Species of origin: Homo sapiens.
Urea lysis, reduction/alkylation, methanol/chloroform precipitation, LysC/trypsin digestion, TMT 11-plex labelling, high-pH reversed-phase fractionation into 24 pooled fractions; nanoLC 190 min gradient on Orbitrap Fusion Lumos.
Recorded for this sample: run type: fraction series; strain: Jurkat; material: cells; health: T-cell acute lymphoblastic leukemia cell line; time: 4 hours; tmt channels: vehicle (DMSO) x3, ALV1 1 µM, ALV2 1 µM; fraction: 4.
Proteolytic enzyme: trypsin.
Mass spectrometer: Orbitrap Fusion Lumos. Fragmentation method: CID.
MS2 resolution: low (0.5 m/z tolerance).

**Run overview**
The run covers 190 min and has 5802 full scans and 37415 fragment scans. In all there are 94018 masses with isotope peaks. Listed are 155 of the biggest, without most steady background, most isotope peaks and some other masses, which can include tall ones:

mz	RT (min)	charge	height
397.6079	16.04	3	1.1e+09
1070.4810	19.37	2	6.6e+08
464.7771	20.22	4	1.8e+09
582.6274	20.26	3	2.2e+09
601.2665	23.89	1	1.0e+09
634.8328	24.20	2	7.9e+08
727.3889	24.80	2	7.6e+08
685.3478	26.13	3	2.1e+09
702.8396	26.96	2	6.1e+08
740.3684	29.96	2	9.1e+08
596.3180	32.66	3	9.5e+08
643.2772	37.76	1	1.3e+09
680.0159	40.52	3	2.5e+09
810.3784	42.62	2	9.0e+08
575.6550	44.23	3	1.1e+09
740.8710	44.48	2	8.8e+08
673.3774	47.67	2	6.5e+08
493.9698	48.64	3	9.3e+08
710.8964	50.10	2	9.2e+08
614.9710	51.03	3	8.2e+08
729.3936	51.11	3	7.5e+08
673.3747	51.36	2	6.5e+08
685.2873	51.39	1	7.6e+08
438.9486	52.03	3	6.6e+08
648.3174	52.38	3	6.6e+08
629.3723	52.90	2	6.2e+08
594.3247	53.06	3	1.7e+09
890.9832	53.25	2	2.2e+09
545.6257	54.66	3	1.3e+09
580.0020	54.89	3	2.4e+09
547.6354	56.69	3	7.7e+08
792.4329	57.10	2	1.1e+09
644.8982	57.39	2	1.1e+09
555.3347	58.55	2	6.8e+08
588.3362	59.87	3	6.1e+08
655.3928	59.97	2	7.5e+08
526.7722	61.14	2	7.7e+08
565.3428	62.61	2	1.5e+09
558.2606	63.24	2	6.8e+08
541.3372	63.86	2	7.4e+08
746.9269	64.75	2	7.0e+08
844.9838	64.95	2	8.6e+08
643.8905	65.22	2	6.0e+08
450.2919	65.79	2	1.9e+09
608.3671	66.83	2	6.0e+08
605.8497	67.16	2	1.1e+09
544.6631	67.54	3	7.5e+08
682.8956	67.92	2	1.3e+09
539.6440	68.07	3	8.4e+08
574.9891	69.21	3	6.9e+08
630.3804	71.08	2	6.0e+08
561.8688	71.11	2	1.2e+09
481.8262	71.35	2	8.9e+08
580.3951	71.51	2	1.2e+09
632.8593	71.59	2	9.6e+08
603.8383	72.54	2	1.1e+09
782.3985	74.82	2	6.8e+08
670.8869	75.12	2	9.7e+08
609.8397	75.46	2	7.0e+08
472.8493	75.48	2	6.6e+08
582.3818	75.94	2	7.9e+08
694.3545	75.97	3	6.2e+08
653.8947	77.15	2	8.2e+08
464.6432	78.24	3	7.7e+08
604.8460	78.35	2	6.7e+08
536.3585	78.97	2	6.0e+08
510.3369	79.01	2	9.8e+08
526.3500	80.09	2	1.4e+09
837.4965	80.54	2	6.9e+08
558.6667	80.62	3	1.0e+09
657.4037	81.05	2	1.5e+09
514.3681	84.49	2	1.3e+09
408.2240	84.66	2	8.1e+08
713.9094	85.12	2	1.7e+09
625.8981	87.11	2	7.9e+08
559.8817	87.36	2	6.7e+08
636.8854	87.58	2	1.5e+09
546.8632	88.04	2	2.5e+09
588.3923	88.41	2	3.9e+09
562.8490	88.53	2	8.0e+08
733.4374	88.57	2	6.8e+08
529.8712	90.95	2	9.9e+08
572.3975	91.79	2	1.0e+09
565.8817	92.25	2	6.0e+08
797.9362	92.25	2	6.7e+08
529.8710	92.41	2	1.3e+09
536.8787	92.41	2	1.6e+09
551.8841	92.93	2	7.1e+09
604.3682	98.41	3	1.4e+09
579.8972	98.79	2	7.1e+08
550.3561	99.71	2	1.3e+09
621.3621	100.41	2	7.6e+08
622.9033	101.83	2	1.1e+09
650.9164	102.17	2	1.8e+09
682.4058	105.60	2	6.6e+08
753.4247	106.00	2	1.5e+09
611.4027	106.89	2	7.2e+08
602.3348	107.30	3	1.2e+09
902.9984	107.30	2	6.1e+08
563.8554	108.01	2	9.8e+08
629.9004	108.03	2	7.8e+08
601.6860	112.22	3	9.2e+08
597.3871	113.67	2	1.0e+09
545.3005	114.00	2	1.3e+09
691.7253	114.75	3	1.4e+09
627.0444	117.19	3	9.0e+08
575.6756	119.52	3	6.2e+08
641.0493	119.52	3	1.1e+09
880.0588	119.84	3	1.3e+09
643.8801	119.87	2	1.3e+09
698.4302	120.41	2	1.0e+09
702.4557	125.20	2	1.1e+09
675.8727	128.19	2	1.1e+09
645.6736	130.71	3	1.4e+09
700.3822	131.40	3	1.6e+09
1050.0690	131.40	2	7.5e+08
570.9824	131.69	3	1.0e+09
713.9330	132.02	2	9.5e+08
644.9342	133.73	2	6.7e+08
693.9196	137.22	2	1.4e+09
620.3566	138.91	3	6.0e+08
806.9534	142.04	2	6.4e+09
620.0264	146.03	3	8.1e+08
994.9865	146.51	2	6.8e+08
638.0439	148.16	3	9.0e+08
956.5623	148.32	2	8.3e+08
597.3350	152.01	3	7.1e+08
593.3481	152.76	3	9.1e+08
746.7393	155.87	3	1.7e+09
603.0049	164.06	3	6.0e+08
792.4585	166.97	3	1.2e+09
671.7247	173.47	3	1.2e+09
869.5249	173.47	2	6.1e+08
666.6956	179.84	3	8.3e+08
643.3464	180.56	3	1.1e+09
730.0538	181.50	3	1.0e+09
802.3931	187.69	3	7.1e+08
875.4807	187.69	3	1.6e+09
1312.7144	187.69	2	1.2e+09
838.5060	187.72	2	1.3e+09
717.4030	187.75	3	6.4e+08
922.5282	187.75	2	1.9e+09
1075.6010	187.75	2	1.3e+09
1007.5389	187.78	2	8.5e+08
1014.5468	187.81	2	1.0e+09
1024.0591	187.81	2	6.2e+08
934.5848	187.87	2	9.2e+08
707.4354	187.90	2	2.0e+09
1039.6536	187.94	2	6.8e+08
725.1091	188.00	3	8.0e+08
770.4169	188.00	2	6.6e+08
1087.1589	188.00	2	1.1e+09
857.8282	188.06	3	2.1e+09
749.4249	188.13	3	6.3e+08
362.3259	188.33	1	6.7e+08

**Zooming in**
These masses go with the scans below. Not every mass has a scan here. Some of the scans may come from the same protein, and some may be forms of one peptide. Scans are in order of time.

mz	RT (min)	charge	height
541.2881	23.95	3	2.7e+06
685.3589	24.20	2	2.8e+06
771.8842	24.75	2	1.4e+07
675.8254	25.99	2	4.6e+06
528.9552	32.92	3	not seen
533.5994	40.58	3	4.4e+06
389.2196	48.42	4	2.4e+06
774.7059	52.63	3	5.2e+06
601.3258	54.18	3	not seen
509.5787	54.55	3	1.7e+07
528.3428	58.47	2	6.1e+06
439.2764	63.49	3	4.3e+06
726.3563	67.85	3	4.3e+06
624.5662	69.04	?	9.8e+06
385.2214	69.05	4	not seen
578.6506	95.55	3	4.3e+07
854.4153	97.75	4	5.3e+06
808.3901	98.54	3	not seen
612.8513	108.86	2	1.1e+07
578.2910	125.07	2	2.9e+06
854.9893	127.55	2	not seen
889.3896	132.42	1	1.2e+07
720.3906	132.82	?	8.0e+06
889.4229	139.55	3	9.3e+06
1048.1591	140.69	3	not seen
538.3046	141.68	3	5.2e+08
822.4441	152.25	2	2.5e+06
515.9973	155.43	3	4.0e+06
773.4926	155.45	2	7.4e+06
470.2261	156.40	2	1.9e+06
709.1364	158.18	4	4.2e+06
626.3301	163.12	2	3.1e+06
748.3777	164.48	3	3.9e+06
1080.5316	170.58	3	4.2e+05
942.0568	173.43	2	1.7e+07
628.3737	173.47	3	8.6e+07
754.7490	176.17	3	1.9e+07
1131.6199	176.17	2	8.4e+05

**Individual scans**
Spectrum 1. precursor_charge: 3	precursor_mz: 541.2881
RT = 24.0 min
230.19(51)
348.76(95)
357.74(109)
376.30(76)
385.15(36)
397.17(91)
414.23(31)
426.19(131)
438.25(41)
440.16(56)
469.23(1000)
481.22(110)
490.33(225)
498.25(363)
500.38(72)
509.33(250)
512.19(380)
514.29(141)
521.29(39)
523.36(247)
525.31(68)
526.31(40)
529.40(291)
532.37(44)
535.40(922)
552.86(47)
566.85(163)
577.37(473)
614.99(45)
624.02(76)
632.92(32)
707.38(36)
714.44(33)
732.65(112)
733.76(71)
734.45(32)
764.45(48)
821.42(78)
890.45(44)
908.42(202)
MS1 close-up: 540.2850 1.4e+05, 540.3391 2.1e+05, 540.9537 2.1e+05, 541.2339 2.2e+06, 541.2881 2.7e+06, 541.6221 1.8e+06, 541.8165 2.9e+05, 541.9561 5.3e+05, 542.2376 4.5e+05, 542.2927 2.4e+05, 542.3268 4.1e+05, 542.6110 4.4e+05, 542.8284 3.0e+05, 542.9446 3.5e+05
Call: [TMT6plex]-YQWGGSHSNK[TMT6plex] (confidence 99%)
From: Aftiphilin (AFTPH, Q6ULP2)
Identified fragments: 535.40 prec-H2O+++; 577.37 y3; 523.36 b7++; 490.33 y2; 908.42 b6; 566.85 b8++; 514.29 b7-H2O++; 357.74 y4++; 821.42 b5; 376.30 y1; 624.02 b9++; 764.45 b4; 890.45 b6-H2O; 521.29 b2; 707.38 b3; 714.44 y4

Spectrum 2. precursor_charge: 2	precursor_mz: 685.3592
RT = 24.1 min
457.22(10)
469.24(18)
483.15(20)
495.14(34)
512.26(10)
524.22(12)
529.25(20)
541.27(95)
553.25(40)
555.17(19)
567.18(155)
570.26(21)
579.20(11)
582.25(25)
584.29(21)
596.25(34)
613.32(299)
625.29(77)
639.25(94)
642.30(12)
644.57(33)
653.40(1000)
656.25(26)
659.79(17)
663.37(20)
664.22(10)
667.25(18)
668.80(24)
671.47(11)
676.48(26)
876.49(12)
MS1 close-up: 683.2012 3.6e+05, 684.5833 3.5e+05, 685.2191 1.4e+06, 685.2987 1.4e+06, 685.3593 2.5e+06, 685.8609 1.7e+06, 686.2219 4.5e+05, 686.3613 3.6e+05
Call: [TMT6plex]-TFANGGVATM[Oxidation]R (confidence 45%)
From: Phosphopentomutase (PGM2, Q96G03), if the peptide is right
Identified fragments: 676.48 prec-H2O++

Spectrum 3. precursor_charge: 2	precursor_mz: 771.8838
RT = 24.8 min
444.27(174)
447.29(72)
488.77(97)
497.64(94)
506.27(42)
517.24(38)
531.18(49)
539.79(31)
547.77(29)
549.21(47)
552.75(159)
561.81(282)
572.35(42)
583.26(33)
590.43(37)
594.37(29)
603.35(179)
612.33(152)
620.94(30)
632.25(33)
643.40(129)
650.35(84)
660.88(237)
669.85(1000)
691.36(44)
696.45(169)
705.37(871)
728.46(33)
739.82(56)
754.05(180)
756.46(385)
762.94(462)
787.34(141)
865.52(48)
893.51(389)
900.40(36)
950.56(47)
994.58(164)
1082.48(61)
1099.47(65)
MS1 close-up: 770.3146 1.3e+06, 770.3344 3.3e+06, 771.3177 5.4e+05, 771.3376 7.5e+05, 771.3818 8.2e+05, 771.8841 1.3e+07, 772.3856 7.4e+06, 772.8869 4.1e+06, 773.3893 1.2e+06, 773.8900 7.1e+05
Call: [TMT6plex]-VDQALHTQTDAD (confidence 99%)
From: Thimet oligopeptidase (THOP1, P52888)
Identified fragments: 669.85 b10++; 705.37 b11++; 762.94 prec-H2O++; 893.51 b6; 756.46 b5; 561.81 b8++; 444.27 b2; 994.58 b7; 612.33 b9++; 787.34 y7; 643.40 b4; 650.35 y6; 447.29 b6++; 1099.47 y10; 1082.48 y10-NH3; 531.18 y5-H2O; 865.52 a6; 549.21 y5; 572.35 b3; 900.40 y8; 632.25 y6-H2O; 728.46 a5

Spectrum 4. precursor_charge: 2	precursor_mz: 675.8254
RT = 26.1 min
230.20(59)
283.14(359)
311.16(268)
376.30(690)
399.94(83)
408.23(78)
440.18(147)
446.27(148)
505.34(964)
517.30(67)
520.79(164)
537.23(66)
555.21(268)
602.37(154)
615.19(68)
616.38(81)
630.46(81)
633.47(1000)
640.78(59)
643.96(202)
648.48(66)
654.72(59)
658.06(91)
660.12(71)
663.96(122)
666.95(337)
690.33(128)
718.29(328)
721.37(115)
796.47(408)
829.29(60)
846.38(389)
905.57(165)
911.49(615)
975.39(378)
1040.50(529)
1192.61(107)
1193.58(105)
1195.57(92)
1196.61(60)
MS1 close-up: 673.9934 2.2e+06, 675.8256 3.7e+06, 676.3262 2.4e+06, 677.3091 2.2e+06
Call: FYEDYQEK[TMT6plex] (confidence 99%)
From: ATPase family gene 2 protein homolog A (AFG2A, Q8NB90)
Identified fragments: 633.47 y3; 505.34 y2; 376.30 y1; 911.49 y5; 1040.50 y6; 796.47 y4; 846.38 b6; 975.39 b7; 283.14 a2; 666.95 prec-H2O++; 718.29 b5; 311.16 b2; 555.21 b4; 520.79 y6++; 602.37 y7++; 440.18 b3; 690.33 a5; 616.38 y3-NH3; 537.23 b4-H2O; 829.29 b6-NH3

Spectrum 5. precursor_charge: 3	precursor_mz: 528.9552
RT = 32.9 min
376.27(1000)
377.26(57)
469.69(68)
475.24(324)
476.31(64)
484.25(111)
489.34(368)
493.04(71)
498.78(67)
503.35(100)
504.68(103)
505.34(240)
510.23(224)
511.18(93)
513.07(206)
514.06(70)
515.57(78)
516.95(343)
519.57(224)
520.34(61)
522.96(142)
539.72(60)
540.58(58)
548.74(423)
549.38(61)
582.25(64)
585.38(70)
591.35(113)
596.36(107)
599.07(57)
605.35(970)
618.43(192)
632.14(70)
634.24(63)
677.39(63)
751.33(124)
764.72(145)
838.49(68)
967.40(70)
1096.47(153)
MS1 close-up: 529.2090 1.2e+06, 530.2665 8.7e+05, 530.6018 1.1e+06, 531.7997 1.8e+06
Call: [TMT6plex]-TYQESEEIK[TMT6plex] (confidence 99%)
From: Coiled-coil domain-containing protein 186 (CCDC186, Q7Z3E2)
Identified fragments: 376.27 y1; 605.35 b8++; 548.74 b7++; 489.34 y2; 475.24 b6-H2O++; 618.43 y3; 1096.47 b7; 522.96 prec-H2O+++; 751.33 b4; 484.25 b6++; 596.36 b8-H2O++; 967.40 b6; 838.49 b5; 539.72 b7-H2O++; 377.26 y1 iso1

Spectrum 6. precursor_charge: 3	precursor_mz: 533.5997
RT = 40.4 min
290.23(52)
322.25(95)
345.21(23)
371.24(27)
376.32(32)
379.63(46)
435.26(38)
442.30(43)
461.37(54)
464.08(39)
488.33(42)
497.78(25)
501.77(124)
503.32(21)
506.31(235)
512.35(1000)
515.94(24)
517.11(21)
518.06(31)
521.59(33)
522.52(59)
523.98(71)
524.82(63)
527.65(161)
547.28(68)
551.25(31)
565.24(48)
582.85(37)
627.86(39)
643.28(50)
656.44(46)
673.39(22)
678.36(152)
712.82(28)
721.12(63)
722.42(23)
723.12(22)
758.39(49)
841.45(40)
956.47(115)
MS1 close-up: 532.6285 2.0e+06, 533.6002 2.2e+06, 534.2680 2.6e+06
Call: [TMT6plex]-DYGLYDHAM[Oxidation]LR (confidence 99%)
From: tRNA N(3)-cytidine methyltransferase METTL6 (METTL6, Q8TCB7)
Identified fragments: 506.31 y4; 527.65 prec-H2O+++; 678.36 b4; 956.47 b6; 322.25 y5++; 461.37 y7++; 643.28 y5; 758.39 y6; 565.24 b3; 656.44 b9++; 379.63 y6++; 488.33 y4-H2O; 841.45 b5; 627.86 y10++; 435.26 y3; 582.85 b8++; 712.82 b10++; 345.21 b1

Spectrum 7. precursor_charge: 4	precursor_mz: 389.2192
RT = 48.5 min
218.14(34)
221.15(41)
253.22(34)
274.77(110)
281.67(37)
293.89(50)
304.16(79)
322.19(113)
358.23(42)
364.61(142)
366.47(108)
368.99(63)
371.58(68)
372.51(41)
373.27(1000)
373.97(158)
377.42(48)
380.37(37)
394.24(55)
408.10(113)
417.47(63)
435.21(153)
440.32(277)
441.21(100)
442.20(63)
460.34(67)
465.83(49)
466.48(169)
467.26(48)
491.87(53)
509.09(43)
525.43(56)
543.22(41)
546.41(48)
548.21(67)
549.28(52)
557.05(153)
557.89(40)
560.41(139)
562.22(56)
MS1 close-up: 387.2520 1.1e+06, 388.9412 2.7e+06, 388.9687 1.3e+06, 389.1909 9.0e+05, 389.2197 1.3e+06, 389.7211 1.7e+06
Call: [TMT6plex]-QM[Oxidation]GLHGLHLFR (confidence 99%)
From: Protein TASOR 2 (TASOR2, Q5VWN6)
Identified fragments: 440.32 y7++; 373.97 b8+++; 435.21 y3 or b6++; 560.41 b8++; 322.19 y2; 562.22 b3; 358.23 b1

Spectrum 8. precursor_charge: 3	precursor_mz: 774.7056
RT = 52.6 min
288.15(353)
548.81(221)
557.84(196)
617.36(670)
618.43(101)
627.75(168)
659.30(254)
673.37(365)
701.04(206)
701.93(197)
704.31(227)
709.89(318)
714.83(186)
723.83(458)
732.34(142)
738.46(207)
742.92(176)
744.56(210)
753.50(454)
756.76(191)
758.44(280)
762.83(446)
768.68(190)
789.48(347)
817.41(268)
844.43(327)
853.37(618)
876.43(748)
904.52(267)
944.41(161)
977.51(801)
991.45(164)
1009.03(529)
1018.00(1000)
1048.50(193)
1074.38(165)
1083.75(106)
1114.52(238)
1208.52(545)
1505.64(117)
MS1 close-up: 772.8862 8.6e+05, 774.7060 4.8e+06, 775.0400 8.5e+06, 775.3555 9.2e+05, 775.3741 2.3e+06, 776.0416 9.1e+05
Call: [TMT6plex]-SLNC[Carbamidomethyl]ISSGC[Carbamidomethyl]HTSGDSLELR (confidence 99%)
From: Protein TASOR 2 (TASOR2, Q5VWN6)
Identified fragments: 1018.00 b17++; 977.51 y9; 876.43 y8; 617.36 y5; 853.37 b14++; 1208.52 b9; 1009.03 b17-H2O++; 723.83 b11++; 753.50 y14++; 673.37 b10++; 288.15 y2; 789.48 y7; 844.43 b14-H2O++; 709.89 y13++; 758.44 b12-H2O++; 817.41 b5; 904.52 b6; 1114.52 y10; 704.31 b4; 548.81 y10-H2O++; 744.56 y14-H2O++; 701.04 y13-H2O++; 557.84 y10++; 1048.50 b8; 768.68 prec-H2O+++; 714.83 b11-H2O++; 1074.38 b18++; 991.45 b7; 944.41 b16-H2O++; 732.34 y6; 1505.64 y14; 618.43 y5 iso1

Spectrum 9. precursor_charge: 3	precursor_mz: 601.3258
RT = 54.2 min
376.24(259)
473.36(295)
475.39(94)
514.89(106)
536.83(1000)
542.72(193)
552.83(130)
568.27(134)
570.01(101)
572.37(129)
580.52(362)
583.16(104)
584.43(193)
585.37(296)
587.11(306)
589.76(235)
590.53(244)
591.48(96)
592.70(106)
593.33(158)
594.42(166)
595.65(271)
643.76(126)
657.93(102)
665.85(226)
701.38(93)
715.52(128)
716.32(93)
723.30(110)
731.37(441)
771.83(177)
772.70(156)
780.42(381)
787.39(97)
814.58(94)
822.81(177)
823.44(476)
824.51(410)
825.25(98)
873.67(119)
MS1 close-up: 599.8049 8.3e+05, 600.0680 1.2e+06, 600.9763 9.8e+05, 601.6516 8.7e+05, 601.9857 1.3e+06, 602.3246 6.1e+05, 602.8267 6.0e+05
Call: unassigned

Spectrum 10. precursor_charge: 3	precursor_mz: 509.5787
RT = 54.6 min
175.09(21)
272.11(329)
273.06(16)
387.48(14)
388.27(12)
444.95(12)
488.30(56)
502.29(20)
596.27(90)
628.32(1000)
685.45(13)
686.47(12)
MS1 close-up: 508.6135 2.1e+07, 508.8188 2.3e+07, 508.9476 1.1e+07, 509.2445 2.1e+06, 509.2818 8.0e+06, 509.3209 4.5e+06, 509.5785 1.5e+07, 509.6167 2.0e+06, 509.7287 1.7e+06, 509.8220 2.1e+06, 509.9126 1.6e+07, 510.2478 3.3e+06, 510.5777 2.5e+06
Call: unidentified

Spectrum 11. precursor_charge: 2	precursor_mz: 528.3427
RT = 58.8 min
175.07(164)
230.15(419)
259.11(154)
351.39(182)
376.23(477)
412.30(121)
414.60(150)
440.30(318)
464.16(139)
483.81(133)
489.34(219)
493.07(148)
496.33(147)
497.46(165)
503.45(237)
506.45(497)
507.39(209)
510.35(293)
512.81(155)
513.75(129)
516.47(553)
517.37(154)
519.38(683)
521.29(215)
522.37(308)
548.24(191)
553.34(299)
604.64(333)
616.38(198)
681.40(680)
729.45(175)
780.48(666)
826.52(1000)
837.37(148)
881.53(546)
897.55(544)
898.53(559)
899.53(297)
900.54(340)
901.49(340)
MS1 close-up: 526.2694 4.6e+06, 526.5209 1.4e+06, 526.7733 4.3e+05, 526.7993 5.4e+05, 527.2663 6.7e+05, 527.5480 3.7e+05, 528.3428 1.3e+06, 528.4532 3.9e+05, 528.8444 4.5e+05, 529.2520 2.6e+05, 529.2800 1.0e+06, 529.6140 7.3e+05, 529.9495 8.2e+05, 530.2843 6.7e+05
Call: [TMT6plex]-PLLQVTR (confidence 99%)
From: Myosin-10 (MYH10, P35580) (or a close relative)
Identified fragments: 519.38 prec-H2O++; 681.40 b4; 780.48 b5; 881.53 b6; 440.30 b2; 553.34 b3; 616.38 y5; 729.45 y6; 175.07 y1; 259.11 y2-NH3; 412.30 a2

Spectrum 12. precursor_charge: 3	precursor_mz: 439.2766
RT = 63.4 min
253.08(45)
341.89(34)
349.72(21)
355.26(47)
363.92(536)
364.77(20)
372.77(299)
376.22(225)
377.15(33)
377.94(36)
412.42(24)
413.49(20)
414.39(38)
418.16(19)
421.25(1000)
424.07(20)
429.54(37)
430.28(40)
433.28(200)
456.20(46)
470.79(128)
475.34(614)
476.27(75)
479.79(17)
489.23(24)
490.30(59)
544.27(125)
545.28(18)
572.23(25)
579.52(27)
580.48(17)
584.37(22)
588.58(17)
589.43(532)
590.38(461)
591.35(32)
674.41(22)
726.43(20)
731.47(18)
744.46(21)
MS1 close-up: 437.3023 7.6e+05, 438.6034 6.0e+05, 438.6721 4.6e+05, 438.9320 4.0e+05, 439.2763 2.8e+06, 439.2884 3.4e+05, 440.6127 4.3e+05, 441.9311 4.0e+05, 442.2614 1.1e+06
Call: [TMT6plex]-FLVHN[Deamidated]VK[TMT6plex] (confidence 98%)
From: Large ribosomal subunit protein eL32 (RPL32, P62910)
Identified fragments: 421.25 b5++; 475.34 y2; 363.92 b4++; 589.43 b3; 590.38 y3; 376.22 y1; 433.28 prec-H2O+++; 470.79 b6++ or y6++; 476.27 y2 iso1; 490.30 b2; 591.35 y3 iso1; 726.43 b4

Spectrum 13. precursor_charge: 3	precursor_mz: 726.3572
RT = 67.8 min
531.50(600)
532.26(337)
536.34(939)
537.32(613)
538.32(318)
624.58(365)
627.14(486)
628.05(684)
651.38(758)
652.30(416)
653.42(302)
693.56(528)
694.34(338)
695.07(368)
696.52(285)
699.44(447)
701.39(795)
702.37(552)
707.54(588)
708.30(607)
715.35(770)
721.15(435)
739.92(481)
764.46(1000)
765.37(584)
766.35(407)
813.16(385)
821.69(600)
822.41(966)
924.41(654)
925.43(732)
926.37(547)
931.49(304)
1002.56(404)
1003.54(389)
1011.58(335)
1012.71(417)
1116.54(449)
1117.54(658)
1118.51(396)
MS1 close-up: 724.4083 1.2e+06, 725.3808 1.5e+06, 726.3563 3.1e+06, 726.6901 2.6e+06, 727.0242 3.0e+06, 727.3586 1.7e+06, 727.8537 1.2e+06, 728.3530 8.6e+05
Call: [TMT6plex]-WLGDTEANHC[Carbamidomethyl]LDC[Carbamidomethyl]K[TMT6plex] (confidence 99%)
From: FYVE and coiled-coil domain-containing protein 1 (FYCO1, Q9BQS8)
Identified fragments: 764.46 y4; 536.34 y2; 701.39 b4; 651.38 y3; 924.41 y5; 821.69 b12++; 707.54 b10++; 765.37 y4 iso1; 1116.54 b8; 652.30 y3 iso1; 1002.56 b7; 931.49 b6

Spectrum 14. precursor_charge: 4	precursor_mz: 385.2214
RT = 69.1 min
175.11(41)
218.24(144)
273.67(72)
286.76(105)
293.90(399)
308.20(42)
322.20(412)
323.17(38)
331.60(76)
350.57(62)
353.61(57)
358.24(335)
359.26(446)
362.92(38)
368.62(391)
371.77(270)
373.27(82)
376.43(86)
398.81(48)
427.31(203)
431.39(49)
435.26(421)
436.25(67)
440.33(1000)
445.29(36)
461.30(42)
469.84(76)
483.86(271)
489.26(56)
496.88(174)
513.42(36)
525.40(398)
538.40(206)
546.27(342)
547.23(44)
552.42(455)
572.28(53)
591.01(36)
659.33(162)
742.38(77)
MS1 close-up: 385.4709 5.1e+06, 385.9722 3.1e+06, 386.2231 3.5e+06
Compared with scan 7, the neutral mass is about 15.99 Da lighter. The peaks in common include scan 7's b1, y2 and y7++. Moved by the same mass, divided by the ion's charge: that scan's b3 to 546.27, b8++ to 552.42, b8+++ to 368.62.
Call: [TMT6plex]-QMGLHGLHLFR (confidence 99%)
From: Protein TASOR 2 (TASOR2, Q5VWN6)
Identified fragments: 440.33 y7++; 552.42 b8++; 435.26 y3; 322.20 y2; 293.90 y7+++; 525.40 y9++; 368.62 b8+++; 546.27 b3; 358.24 b1; 483.86 b7++; 371.77 y6++; 427.31 b6++; 496.88 y8++; 659.33 b4; 218.24 y3++; 286.76 y4++; 742.38 y6; 436.25 y3 iso1; 489.26 b2; 572.28 y4; 398.81 b5++; 547.23 b3 iso1; 461.30 a2; 175.11 y1; 591.01 y10++

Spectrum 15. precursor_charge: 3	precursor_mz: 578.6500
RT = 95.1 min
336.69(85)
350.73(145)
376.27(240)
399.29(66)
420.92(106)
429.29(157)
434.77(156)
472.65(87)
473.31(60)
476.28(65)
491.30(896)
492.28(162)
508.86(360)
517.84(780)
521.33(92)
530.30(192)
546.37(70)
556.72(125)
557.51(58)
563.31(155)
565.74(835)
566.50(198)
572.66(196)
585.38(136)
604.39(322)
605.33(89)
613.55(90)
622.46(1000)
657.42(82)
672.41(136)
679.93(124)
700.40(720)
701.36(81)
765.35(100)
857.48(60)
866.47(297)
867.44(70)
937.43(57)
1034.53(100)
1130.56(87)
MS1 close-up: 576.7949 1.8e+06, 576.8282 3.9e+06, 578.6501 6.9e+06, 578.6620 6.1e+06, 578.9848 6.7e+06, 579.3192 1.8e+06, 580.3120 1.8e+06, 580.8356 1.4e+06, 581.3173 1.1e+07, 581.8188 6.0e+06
Call: [TMT6plex]-LYGHPATC[Carbamidomethyl]LAVFR (confidence 99%)
From: General transcription factor IIH subunit 4 (GTF2H4, Q92759)
Identified fragments: 565.74 b8++; 517.84 y9++; 700.40 b4; 508.86 y9-H2O++; 866.47 y7; 572.66 prec-H2O+++; 492.28 y4; 434.77 b6++; 563.31 b3; 350.73 b4++; 672.41 a4; 1034.53 y9; 765.35 y6; 605.33 y5; 657.42 b10++; 701.36 b4 iso1; 867.44 y7 iso1; 546.37 b3-NH3; 399.29 b5++; 476.28 b7-H2O++; 937.43 y8

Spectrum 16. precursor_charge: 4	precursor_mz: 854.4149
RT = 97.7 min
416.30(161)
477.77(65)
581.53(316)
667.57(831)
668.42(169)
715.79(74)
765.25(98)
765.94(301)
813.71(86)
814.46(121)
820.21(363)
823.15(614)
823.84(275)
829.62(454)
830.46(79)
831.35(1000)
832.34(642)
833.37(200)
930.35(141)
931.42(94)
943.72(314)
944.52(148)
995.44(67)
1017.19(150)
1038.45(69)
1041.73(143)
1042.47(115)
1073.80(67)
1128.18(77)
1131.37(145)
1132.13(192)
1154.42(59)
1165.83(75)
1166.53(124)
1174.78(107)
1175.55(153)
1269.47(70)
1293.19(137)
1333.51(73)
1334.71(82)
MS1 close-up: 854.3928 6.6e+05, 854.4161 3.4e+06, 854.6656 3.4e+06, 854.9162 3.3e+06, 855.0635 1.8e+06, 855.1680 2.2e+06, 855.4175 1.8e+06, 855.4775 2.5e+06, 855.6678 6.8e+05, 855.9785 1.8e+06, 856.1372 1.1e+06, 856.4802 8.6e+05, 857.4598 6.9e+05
Call: [TMT6plex]-K[TMT6plex]EDGSADGDPVQIDFIDSHVPGEDEER (confidence 99%)
From: Leucine-rich repeat and calponin homology domain-containing protein 4 (LRCH4, O75427)
Identified fragments: 831.35 y7; 667.57 b9++; 832.34 y7 iso1; 823.15 y14++; 829.62 b12++; 581.53 b7++; 943.72 b14++ or y16++; 416.30 b3++ or y7++; 1017.19 b15++; 1131.37 b17++; 1041.73 y18++; 930.35 y8; 1174.78 b18++; 765.25 y13++ or b11++; 931.42 y8 iso1; 715.79 b10++; 1333.51 b9; 1269.47 y11; 1073.80 b16++; 1154.42 y10

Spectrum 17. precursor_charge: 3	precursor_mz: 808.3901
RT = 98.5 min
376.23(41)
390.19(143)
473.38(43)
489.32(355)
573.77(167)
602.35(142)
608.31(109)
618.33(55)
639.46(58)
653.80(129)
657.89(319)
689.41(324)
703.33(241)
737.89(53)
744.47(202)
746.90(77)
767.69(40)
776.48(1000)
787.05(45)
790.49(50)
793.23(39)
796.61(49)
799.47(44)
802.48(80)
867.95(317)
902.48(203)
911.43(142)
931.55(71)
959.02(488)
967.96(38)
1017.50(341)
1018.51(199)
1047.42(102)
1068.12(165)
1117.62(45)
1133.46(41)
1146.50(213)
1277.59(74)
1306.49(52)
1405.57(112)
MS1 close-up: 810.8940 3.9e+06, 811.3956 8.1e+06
Call: [TMT6plex]-GDTDGEDQVC[Carbamidomethyl]VSEISIVTNR (confidence 99%)
From: Aftiphilin (AFTPH, Q6ULP2)
Identified fragments: 959.02 b16-H2O++; 489.32 y4; 1017.50 b17++; 689.41 y6; 867.95 b14++; 703.33 b11++; 1146.50 b9; 902.48 b15-H2O++; 1018.51 y9; 573.77 b9++; 1068.12 b18++; 390.19 y3; 602.35 y5; 911.43 b15++; 653.80 b10++; 1405.57 b11; 1047.42 b8; 746.90 b12++; 1277.59 y11; 931.55 y8; 639.46 y11++; 618.33 b4; 737.89 b12-H2O++; 1306.49 b10; 1117.62 y10; 967.96 b16++

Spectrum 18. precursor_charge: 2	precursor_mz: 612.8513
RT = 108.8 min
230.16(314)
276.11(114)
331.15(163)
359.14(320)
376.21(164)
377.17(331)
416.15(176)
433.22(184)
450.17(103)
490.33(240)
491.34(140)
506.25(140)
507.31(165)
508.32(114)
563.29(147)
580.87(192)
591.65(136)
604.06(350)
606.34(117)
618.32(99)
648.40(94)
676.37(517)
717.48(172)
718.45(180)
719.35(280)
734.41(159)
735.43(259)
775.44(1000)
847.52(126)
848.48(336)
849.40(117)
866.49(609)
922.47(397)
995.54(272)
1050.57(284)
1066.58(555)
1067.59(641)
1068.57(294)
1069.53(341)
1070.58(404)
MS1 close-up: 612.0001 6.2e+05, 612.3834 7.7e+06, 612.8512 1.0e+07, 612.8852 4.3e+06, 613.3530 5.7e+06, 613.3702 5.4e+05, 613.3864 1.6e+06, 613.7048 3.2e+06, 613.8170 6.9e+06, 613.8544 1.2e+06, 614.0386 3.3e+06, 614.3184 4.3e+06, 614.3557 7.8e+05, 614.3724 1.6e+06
Call: [TMT6plex]-EFGLVFQR (confidence 99%)
From: General transcription factor IIH subunit 4 (GTF2H4, Q92759)
Identified fragments: 775.44 b5; 866.49 y7; 676.37 b4; 922.47 b6; 604.06 prec-H2O++; 359.14 b1; 1050.57 b7; 719.35 y6; 433.22 y3-NH3; 331.15 a1; 563.29 b3; 506.25 b2; 450.17 y3; 648.40 a4

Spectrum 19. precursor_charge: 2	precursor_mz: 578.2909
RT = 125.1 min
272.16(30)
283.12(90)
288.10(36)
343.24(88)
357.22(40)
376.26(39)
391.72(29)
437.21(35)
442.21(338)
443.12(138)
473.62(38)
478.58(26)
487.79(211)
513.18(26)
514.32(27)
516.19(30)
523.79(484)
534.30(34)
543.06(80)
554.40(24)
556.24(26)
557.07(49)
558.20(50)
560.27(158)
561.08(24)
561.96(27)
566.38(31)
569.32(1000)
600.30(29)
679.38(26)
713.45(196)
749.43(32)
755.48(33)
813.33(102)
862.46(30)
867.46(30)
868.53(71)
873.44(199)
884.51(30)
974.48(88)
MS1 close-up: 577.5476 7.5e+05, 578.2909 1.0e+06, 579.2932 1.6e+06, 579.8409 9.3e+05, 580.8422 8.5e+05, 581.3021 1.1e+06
Call: [TMT6plex]-LPC[Carbamidomethyl]IC[Carbamidomethyl]TY (confidence 98%)
From: Striatin-3 (STRN3, Q13033)
Identified fragments: 569.32 prec-H2O++; 873.44 b5; 713.45 b4; 443.12 y3; 813.33 y6; 283.12 y2; 974.48 b6; 343.24 b1; 600.30 b3; 556.24 y4

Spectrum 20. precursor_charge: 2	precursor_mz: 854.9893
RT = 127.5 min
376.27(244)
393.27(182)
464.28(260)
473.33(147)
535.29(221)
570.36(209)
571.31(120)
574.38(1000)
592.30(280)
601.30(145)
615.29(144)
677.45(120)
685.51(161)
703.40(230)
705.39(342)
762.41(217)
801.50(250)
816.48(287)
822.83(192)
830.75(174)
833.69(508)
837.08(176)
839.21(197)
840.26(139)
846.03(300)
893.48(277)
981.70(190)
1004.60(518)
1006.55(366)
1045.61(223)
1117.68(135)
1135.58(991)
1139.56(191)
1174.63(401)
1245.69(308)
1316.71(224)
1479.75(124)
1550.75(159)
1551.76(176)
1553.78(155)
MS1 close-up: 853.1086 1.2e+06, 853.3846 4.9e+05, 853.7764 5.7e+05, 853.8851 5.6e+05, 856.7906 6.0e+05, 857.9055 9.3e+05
Call: [TMT6plex]-YAAGLGMLEPTK[TMT6plex] (confidence 99%)
From: Aftiphilin (AFTPH, Q6ULP2)
Identified fragments: 574.38 y3; 1135.58 b9; 1004.60 y7; 1174.63 y9; 1006.55 b8; 705.39 b5; 1245.69 y10; 846.03 prec-H2O++; 816.48 y5; 592.30 b4; 893.48 b7; 464.28 b2; 376.27 y1; 703.40 y4; 1316.71 y11; 535.29 b3; 762.41 b6; 393.27 b1; 1117.68 y8; 677.45 a5

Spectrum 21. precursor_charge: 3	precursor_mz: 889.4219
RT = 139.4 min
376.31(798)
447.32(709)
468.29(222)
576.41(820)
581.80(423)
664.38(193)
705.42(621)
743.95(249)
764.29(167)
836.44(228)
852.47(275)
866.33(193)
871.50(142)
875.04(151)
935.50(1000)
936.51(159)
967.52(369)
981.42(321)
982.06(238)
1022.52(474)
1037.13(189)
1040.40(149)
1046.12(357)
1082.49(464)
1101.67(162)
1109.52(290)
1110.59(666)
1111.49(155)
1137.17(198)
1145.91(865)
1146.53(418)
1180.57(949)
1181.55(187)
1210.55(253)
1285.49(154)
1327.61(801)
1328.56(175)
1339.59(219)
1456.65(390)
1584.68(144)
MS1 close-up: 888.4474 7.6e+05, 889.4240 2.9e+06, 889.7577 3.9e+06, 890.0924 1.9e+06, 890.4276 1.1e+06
Call: [TMT6plex]-EFTDNVSSAFEQDDFEEAK[TMT6plex] (confidence 99%)
From: Iron-sulfur cluster co-chaperone protein HscB (HSCB, Q8IWL3)
Identified fragments: 935.50 b6; 1180.57 b9; 1145.91 b18++; 576.41 y3; 1327.61 b10; 376.31 y1; 447.32 y2; 1110.59 b17++; 705.42 y4; 1022.52 b7; 1082.49 y7; 581.80 b9-H2O++; 1456.65 b11; 967.52 y6; 1046.12 b16++; 981.42 b15++; 1109.52 b8; 852.47 y5; 1210.55 y8; 743.95 y10++; 836.44 b5; 468.29 b6++; 1339.59 y9; 1137.17 b18-H2O++; 664.38 b10++; 866.33 y13++; 1037.13 b16-H2O++; 1181.55 b9 iso1; 1328.56 b10 iso1; 1101.67 b17-H2O++; 936.51 b6 iso1; 1584.68 b12

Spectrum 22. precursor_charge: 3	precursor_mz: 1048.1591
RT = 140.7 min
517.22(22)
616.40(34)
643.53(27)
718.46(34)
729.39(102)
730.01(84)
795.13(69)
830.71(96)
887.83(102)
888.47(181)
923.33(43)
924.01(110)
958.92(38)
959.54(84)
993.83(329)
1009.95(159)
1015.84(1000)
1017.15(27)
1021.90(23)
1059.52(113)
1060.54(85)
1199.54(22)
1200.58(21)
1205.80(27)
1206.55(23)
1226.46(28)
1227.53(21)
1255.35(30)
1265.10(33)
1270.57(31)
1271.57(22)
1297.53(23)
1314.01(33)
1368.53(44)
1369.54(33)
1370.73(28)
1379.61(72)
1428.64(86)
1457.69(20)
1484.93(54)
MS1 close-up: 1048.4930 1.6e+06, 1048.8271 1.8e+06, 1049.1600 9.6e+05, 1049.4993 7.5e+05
Call: [TMT6plex]-MK[TMT6plex]PPAAC[Carbamidomethyl]AGDMADAAS[Phospho]PC[Carbamidomethyl]SVVNDLR (confidence 95%)
From: Thimet oligopeptidase (THOP1, P52888)
Identified fragments: 1015.84 prec-H3PO4+++; 993.83 b16-H3PO4++; 1059.52 y9; 887.83 b13++; 830.71 b12++; 1060.54 y9 iso1; 1379.61 b23-H3PO4++; 1484.93 b24++; 1368.53 y12; 923.33 b14++; 958.92 b15++; 718.46 b2; 616.40 y5; 1265.10 b21-H3PO4++; 1369.54 y12 iso1; 1270.57 y12-H3PO4; 1226.46 y10; 643.53 b8++; 1297.53 y11; 1199.54 y11-H3PO4; 517.22 y4; 1271.57 y12-H3PO4 iso1; 1227.53 y10 iso1; 1200.58 y11-H3PO4 iso1; 1457.69 b10

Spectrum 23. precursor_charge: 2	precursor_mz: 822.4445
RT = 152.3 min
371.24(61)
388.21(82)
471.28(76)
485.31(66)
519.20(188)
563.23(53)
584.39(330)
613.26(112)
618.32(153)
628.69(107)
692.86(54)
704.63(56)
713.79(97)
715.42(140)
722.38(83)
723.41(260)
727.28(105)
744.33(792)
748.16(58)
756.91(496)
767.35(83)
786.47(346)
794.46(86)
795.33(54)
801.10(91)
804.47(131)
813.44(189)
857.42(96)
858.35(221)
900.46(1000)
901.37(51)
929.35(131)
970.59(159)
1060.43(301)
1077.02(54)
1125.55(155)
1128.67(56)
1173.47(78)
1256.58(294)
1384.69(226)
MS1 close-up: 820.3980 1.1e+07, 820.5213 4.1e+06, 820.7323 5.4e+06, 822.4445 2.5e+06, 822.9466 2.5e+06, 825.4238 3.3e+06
Call: [TMT6plex]-QLIMANPQMQQL (confidence 98%)
From: Ubiquilin-1 (UBQLN1, Q9UMX0) (or a close relative)
Identified fragments: 900.46 b6; 744.33 y6; 786.47 b5; 584.39 b3; 1060.43 y9; 1256.58 b9; 1384.69 b10; 858.35 y7; 813.44 prec-H2O++; 519.20 y4; 1125.55 b8; 715.42 b4; 929.35 y8; 727.28 y6-NH3; 388.21 y3; 1173.47 y10; 471.28 b2; 371.24 y3-NH3; 901.37 b6 iso1

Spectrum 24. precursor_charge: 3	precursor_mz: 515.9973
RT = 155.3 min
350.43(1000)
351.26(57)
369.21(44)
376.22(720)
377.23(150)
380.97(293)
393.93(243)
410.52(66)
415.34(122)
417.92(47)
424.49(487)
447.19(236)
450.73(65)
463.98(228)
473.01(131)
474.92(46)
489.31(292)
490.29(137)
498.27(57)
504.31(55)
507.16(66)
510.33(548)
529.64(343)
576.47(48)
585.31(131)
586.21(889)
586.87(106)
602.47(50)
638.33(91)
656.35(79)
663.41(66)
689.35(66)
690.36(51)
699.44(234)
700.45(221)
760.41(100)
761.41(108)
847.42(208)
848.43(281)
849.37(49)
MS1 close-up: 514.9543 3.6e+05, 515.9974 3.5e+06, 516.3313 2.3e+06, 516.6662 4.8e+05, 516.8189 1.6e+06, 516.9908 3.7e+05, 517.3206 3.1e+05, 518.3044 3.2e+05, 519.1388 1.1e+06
Call: [TMT6plex]-GVGFVASPLLK[TMT6plex] (confidence 99%)
From: Arylsulfatase B (ARSB, P15848)
Identified fragments: 350.43 y4++; 586.21 b10++; 376.22 y1; 510.33 prec-H2O+++; 424.49 b7++; 529.64 b9++; 380.97 b6++; 489.31 y2; 393.93 y5++; 699.44 y4; 847.42 b7; 377.23 y1 iso1; 473.01 b8++; 415.34 b7-H2O++ or a3; 760.41 b6; 689.35 b5; 602.47 y3

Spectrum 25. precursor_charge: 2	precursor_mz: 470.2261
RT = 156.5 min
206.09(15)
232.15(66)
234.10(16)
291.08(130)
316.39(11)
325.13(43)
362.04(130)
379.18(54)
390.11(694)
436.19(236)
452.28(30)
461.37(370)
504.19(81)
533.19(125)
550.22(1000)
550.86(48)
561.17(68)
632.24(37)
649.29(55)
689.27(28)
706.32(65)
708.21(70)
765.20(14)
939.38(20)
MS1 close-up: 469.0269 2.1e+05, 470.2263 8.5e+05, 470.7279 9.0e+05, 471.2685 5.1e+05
Call: unassigned

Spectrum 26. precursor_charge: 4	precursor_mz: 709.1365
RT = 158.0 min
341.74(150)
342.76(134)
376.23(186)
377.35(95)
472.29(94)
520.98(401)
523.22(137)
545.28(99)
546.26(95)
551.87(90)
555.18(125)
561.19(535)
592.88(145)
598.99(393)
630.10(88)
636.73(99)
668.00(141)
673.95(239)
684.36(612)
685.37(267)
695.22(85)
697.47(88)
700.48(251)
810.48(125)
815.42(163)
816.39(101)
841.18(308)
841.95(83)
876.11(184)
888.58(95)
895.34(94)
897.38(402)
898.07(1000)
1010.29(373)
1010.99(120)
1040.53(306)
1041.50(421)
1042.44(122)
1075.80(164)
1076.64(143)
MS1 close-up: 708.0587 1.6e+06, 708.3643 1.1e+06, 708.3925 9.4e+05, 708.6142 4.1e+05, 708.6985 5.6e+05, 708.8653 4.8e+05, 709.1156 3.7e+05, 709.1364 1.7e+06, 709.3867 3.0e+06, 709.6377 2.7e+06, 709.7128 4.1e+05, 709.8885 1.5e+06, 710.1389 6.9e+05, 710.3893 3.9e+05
Call: [TMT6plex]-VTDHATTALLHYQLPQMPDVVVR (confidence 90%)
From: Mediator of RNA polymerase II transcription subunit 27 (MED27, Q6P2C8)
Identified fragments: 684.36 y6; 561.19 b13+++; 1041.50 y18++; 897.38 b14++; 520.98 y9++; 598.99 b14+++; 1010.29 b16++; 841.18 b13++; 1040.53 y9; 685.37 y6 iso1; 673.95 b16+++; 1075.80 b17++; 815.42 y7; 341.74 b4++; 816.39 y7 iso1; 545.28 b3; 888.58 b14-H2O++; 472.29 y4; 695.22 b11++

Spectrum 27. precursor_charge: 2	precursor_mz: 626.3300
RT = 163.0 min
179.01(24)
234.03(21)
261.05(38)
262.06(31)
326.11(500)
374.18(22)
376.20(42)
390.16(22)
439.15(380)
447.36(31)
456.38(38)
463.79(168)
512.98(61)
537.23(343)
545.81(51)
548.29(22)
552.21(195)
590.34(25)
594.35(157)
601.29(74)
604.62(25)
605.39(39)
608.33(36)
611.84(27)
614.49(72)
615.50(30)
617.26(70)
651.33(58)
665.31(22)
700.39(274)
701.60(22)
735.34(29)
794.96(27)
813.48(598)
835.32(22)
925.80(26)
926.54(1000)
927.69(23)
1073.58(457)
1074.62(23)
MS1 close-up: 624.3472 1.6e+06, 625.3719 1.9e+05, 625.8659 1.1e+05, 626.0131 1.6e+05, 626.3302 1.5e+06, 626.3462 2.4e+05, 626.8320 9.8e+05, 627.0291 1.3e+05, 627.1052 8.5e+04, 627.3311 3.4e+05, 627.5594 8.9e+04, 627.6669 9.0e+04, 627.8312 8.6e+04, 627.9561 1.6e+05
Call: [TMT6plex]-ELEVLLM[Oxidation]C[Carbamidomethyl] (confidence 99%)
From: Large ribosomal subunit protein eL32 (RPL32, P62910)
Identified fragments: 926.54 b6; 813.48 b5; 326.11 y2; 1073.58 b7; 439.15 y3; 700.39 b4; 552.21 y4; 601.29 b3; 617.26 prec-H2O++; 651.33 y5; 179.01 y1; 1074.62 b7 iso1; 927.69 b6 iso1

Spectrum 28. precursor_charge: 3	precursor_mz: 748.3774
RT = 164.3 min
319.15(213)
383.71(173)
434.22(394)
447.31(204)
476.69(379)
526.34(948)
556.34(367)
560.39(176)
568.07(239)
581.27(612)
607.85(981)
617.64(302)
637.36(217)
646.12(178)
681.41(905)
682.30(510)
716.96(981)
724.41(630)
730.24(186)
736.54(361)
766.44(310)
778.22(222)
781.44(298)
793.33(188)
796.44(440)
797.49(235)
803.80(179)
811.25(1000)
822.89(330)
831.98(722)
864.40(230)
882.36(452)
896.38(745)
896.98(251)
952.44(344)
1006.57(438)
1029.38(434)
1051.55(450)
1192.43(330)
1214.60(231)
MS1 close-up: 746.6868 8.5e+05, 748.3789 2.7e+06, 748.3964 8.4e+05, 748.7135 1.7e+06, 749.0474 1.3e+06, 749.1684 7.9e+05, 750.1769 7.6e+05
Call: [TMT6plex]-TPQPIGEVYFAETFDSGR (confidence 99%)
From: Calmegin (CLGN, O14967)
Identified fragments: 811.25 y7; 607.85 b9++; 716.96 b11++; 681.41 b10++; 831.98 b13++; 581.27 y5; 682.30 y6; 882.36 y8; 1051.55 b8; 1006.57 b16++; 1029.38 y9; 434.22 y4; 556.34 b3; 952.44 b7; 822.89 b13-H2O++; 1192.43 y10; 766.44 b5; 781.44 b12++; 1214.60 b9; 864.40 y8-H2O; 637.36 y11-H2O++; 319.15 y3; 793.33 y7-H2O; 730.24 y13-H2O++; 646.12 y11++; 383.71 b5++

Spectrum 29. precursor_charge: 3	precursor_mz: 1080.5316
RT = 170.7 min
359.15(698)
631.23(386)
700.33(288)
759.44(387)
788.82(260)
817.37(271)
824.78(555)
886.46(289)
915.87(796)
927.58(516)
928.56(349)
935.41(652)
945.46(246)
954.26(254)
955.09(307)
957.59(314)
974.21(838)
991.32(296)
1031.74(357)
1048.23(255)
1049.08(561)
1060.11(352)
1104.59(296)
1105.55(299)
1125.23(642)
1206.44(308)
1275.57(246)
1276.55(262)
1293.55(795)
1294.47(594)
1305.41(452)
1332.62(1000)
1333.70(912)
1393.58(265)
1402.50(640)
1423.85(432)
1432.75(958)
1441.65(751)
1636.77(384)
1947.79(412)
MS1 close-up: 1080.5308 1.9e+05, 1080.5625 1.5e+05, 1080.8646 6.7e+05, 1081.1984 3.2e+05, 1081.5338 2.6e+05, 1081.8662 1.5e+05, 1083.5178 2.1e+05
Call: [TMT6plex]-LSAAQEQFGGNPFASLVSNTSSGEGSQPSR (confidence 90%)
From: Ubiquilin-1 (UBQLN1, Q9UMX0)
Identified fragments: 1332.62 b11; 974.21 b17++; 1293.55 y13; 1441.65 b27++; 359.15 y3; 1125.23 b20++; 1294.47 y13 iso1; 1305.41 b24++; 631.23 y6; 957.59 b7; 1206.44 y12; 991.32 y10; 1104.59 b8; 886.46 y9-H2O; 700.33 b5; 817.37 y8; 1276.55 y13-NH3; 788.82 b13++ or y16-NH3++; 954.26 y19++; 1275.57 y13-H2O; 945.46 y19-H2O++

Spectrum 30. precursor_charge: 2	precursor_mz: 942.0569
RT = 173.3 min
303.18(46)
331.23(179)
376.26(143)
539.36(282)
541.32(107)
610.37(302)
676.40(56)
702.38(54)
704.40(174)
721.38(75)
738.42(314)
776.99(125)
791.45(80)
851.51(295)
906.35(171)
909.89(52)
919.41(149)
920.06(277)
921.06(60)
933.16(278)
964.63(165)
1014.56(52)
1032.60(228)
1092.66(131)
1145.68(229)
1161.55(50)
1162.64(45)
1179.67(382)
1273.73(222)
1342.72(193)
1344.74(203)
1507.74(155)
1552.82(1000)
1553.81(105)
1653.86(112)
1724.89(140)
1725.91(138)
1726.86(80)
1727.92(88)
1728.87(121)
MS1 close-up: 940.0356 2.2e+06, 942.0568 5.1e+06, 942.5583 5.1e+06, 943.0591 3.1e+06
Call: [TMT6plex]-TPLYSQLLQAYK[TMT6plex] (confidence 99%)
From: Mediator of RNA polymerase II transcription subunit 27 (MED27, Q6P2C8)
Identified fragments: 1552.82 y11; 1179.67 y8; 738.42 y4; 610.37 y3; 851.51 y5; 539.36 y2; 933.16 prec-H2O++; 1145.68 b8; 1032.60 b7; 1273.73 b9; 1344.74 b10; 1342.72 y9; 331.23 b1; 704.40 b4; 964.63 y6; 1507.74 b11; 919.41 b6; 376.26 y1; 1092.66 y7; 776.99 y11++; 541.32 b3; 1553.81 y11 iso1; 791.45 b5; 721.38 y4-NH3; 676.40 a4; 1014.56 b7-H2O; 1161.55 y8-H2O; 303.18 a1

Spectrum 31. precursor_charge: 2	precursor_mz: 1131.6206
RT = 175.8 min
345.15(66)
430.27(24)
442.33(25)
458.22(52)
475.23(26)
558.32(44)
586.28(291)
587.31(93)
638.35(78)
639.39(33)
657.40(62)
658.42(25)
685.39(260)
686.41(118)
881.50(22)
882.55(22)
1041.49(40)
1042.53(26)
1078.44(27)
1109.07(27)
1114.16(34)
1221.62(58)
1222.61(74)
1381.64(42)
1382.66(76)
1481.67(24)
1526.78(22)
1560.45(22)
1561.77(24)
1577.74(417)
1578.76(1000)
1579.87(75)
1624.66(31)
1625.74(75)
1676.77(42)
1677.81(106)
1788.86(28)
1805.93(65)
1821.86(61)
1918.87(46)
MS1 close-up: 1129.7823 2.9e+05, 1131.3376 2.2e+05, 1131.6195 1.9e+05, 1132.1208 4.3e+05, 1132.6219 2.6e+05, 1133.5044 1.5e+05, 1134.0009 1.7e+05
Call: [TMT6plex]-DIQVPVC[Carbamidomethyl]PLC[Carbamidomethyl]NVPVPVAR (confidence 90%)
From: AN1-type zinc finger protein 2B (ZFAND2B, Q8WV99)
Identified fragments: 1577.74 y14; 586.28 b3; 685.39 b4; 686.41 b4 iso1; 587.31 b3 iso1; 638.35 y6; 657.40 a4; 1221.62 y11; 458.22 b2; 558.32 a3; 1381.64 y12; 1676.77 y15; 1041.49 b7; 639.39 y6 iso1; 1624.66 b12; 1042.53 b7 iso1; 442.33 y4; 430.27 a2; 881.50 b6

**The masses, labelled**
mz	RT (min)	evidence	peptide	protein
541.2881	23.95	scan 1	[TMT6plex]-YQWGGSHSNK[TMT6plex]	AFTPH
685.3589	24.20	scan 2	[TMT6plex]-TFANGGVATM[Oxidation]R (only a guess)	PGM2, if the peptide is right
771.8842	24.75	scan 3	[TMT6plex]-VDQALHTQTDAD	THOP1
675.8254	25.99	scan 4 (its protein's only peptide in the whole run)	FYEDYQEK[TMT6plex]	AFG2A (rests on one peptide)
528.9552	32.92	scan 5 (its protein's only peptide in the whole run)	[TMT6plex]-TYQESEEIK[TMT6plex]	CCDC186 (rests on one peptide)
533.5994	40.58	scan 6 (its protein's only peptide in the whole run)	[TMT6plex]-DYGLYDHAM[Oxidation]LR	METTL6 (rests on one peptide)
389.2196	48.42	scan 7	[TMT6plex]-QM[Oxidation]GLHGLHLFR	TASOR2
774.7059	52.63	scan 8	[TMT6plex]-SLNC[Carbamidomethyl]ISSGC[Carbamidomethyl]HTSGDSLELR	TASOR2
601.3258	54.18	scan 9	not assigned	-
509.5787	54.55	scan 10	not assigned	-
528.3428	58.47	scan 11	[TMT6plex]-PLLQVTR	MYH10 (or a close relative)
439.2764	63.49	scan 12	[TMT6plex]-FLVHN[Deamidated]VK[TMT6plex]	RPL32
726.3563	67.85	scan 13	[TMT6plex]-WLGDTEANHC[Carbamidomethyl]LDC[Carbamidomethyl]K[TMT6plex]	FYCO1
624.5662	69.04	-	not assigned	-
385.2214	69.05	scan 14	[TMT6plex]-QMGLHGLHLFR	TASOR2
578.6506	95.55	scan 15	[TMT6plex]-LYGHPATC[Carbamidomethyl]LAVFR	GTF2H4
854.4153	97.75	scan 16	[TMT6plex]-K[TMT6plex]EDGSADGDPVQIDFIDSHVPGEDEER	LRCH4
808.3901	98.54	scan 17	[TMT6plex]-GDTDGEDQVC[Carbamidomethyl]VSEISIVTNR	AFTPH
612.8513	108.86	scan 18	[TMT6plex]-EFGLVFQR	GTF2H4
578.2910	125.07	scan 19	[TMT6plex]-LPC[Carbamidomethyl]IC[Carbamidomethyl]TY	STRN3
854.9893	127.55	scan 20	[TMT6plex]-YAAGLGMLEPTK[TMT6plex]	AFTPH
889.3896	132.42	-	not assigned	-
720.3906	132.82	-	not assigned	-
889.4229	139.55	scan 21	[TMT6plex]-EFTDNVSSAFEQDDFEEAK[TMT6plex]	HSCB
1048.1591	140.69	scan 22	[TMT6plex]-MK[TMT6plex]PPAAC[Carbamidomethyl]AGDMADAAS[Phospho]PC[Carbamidomethyl]SVVNDLR	THOP1
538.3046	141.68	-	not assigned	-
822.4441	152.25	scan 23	[TMT6plex]-QLIMANPQMQQL	UBQLN1 (or a close relative)
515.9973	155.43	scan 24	[TMT6plex]-GVGFVASPLLK[TMT6plex]	ARSB
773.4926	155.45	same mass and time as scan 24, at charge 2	[TMT6plex]-GVGFVASPLLK[TMT6plex]	ARSB
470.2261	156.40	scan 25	not assigned	-
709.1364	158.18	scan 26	[TMT6plex]-VTDHATTALLHYQLPQMPDVVVR	MED27
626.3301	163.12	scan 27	[TMT6plex]-ELEVLLM[Oxidation]C[Carbamidomethyl]	RPL32
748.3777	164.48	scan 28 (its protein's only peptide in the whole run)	[TMT6plex]-TPQPIGEVYFAETFDSGR	CLGN (rests on one peptide)
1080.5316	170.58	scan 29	[TMT6plex]-LSAAQEQFGGNPFASLVSNTSSGEGSQPSR	UBQLN1
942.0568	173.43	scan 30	[TMT6plex]-TPLYSQLLQAYK[TMT6plex]	MED27
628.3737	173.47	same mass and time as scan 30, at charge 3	[TMT6plex]-TPLYSQLLQAYK[TMT6plex]	MED27
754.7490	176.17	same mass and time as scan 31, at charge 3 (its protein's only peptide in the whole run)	[TMT6plex]-DIQVPVC[Carbamidomethyl]PLC[Carbamidomethyl]NVPVPVAR	ZFAND2B (rests on one peptide)
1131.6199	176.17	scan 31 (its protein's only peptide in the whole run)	[TMT6plex]-DIQVPVC[Carbamidomethyl]PLC[Carbamidomethyl]NVPVPVAR	ZFAND2B (rests on one peptide)

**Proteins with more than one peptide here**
- Scans 1, 17 and 20: 3 peptides of Aftiphilin (AFTPH, Q6ULP2). These scans cover residues 289-308, 716-725 and 753-764 of its 936 residues.
- Scans 3 and 22: 2 peptides of Thimet oligopeptidase (THOP1, P52888). These scans cover residues 1-25 and 560-571 of its 689 residues.
- Scans 7, 8 and 14: 2 peptides of Protein TASOR 2 (TASOR2, Q5VWN6). These scans cover residues 147-157 and 1220-1238 of its 2430 residues.
- Scans 12 and 27: 2 peptides of Large ribosomal subunit protein eL32 (RPL32, P62910). These scans cover residues 77-91 of its 135 residues.
- Scans 15 and 18: 2 peptides of General transcription factor IIH subunit 4 (GTF2H4, Q92759). These scans cover residues 34-46 and 267-274 of its 462 residues.
- Scans 23 and 29: 2 peptides of Ubiquilin-1 (UBQLN1, Q9UMX0). These scans cover residues 207-218 and 284-313 of its 589 residues. 1 of the peptides could also come from a close relative.
- Scans 26 and 30: 2 peptides of Mediator of RNA polymerase II transcription subunit 27 (MED27, Q6P2C8). These scans cover residues 101-112 and 242-264 of its 311 residues.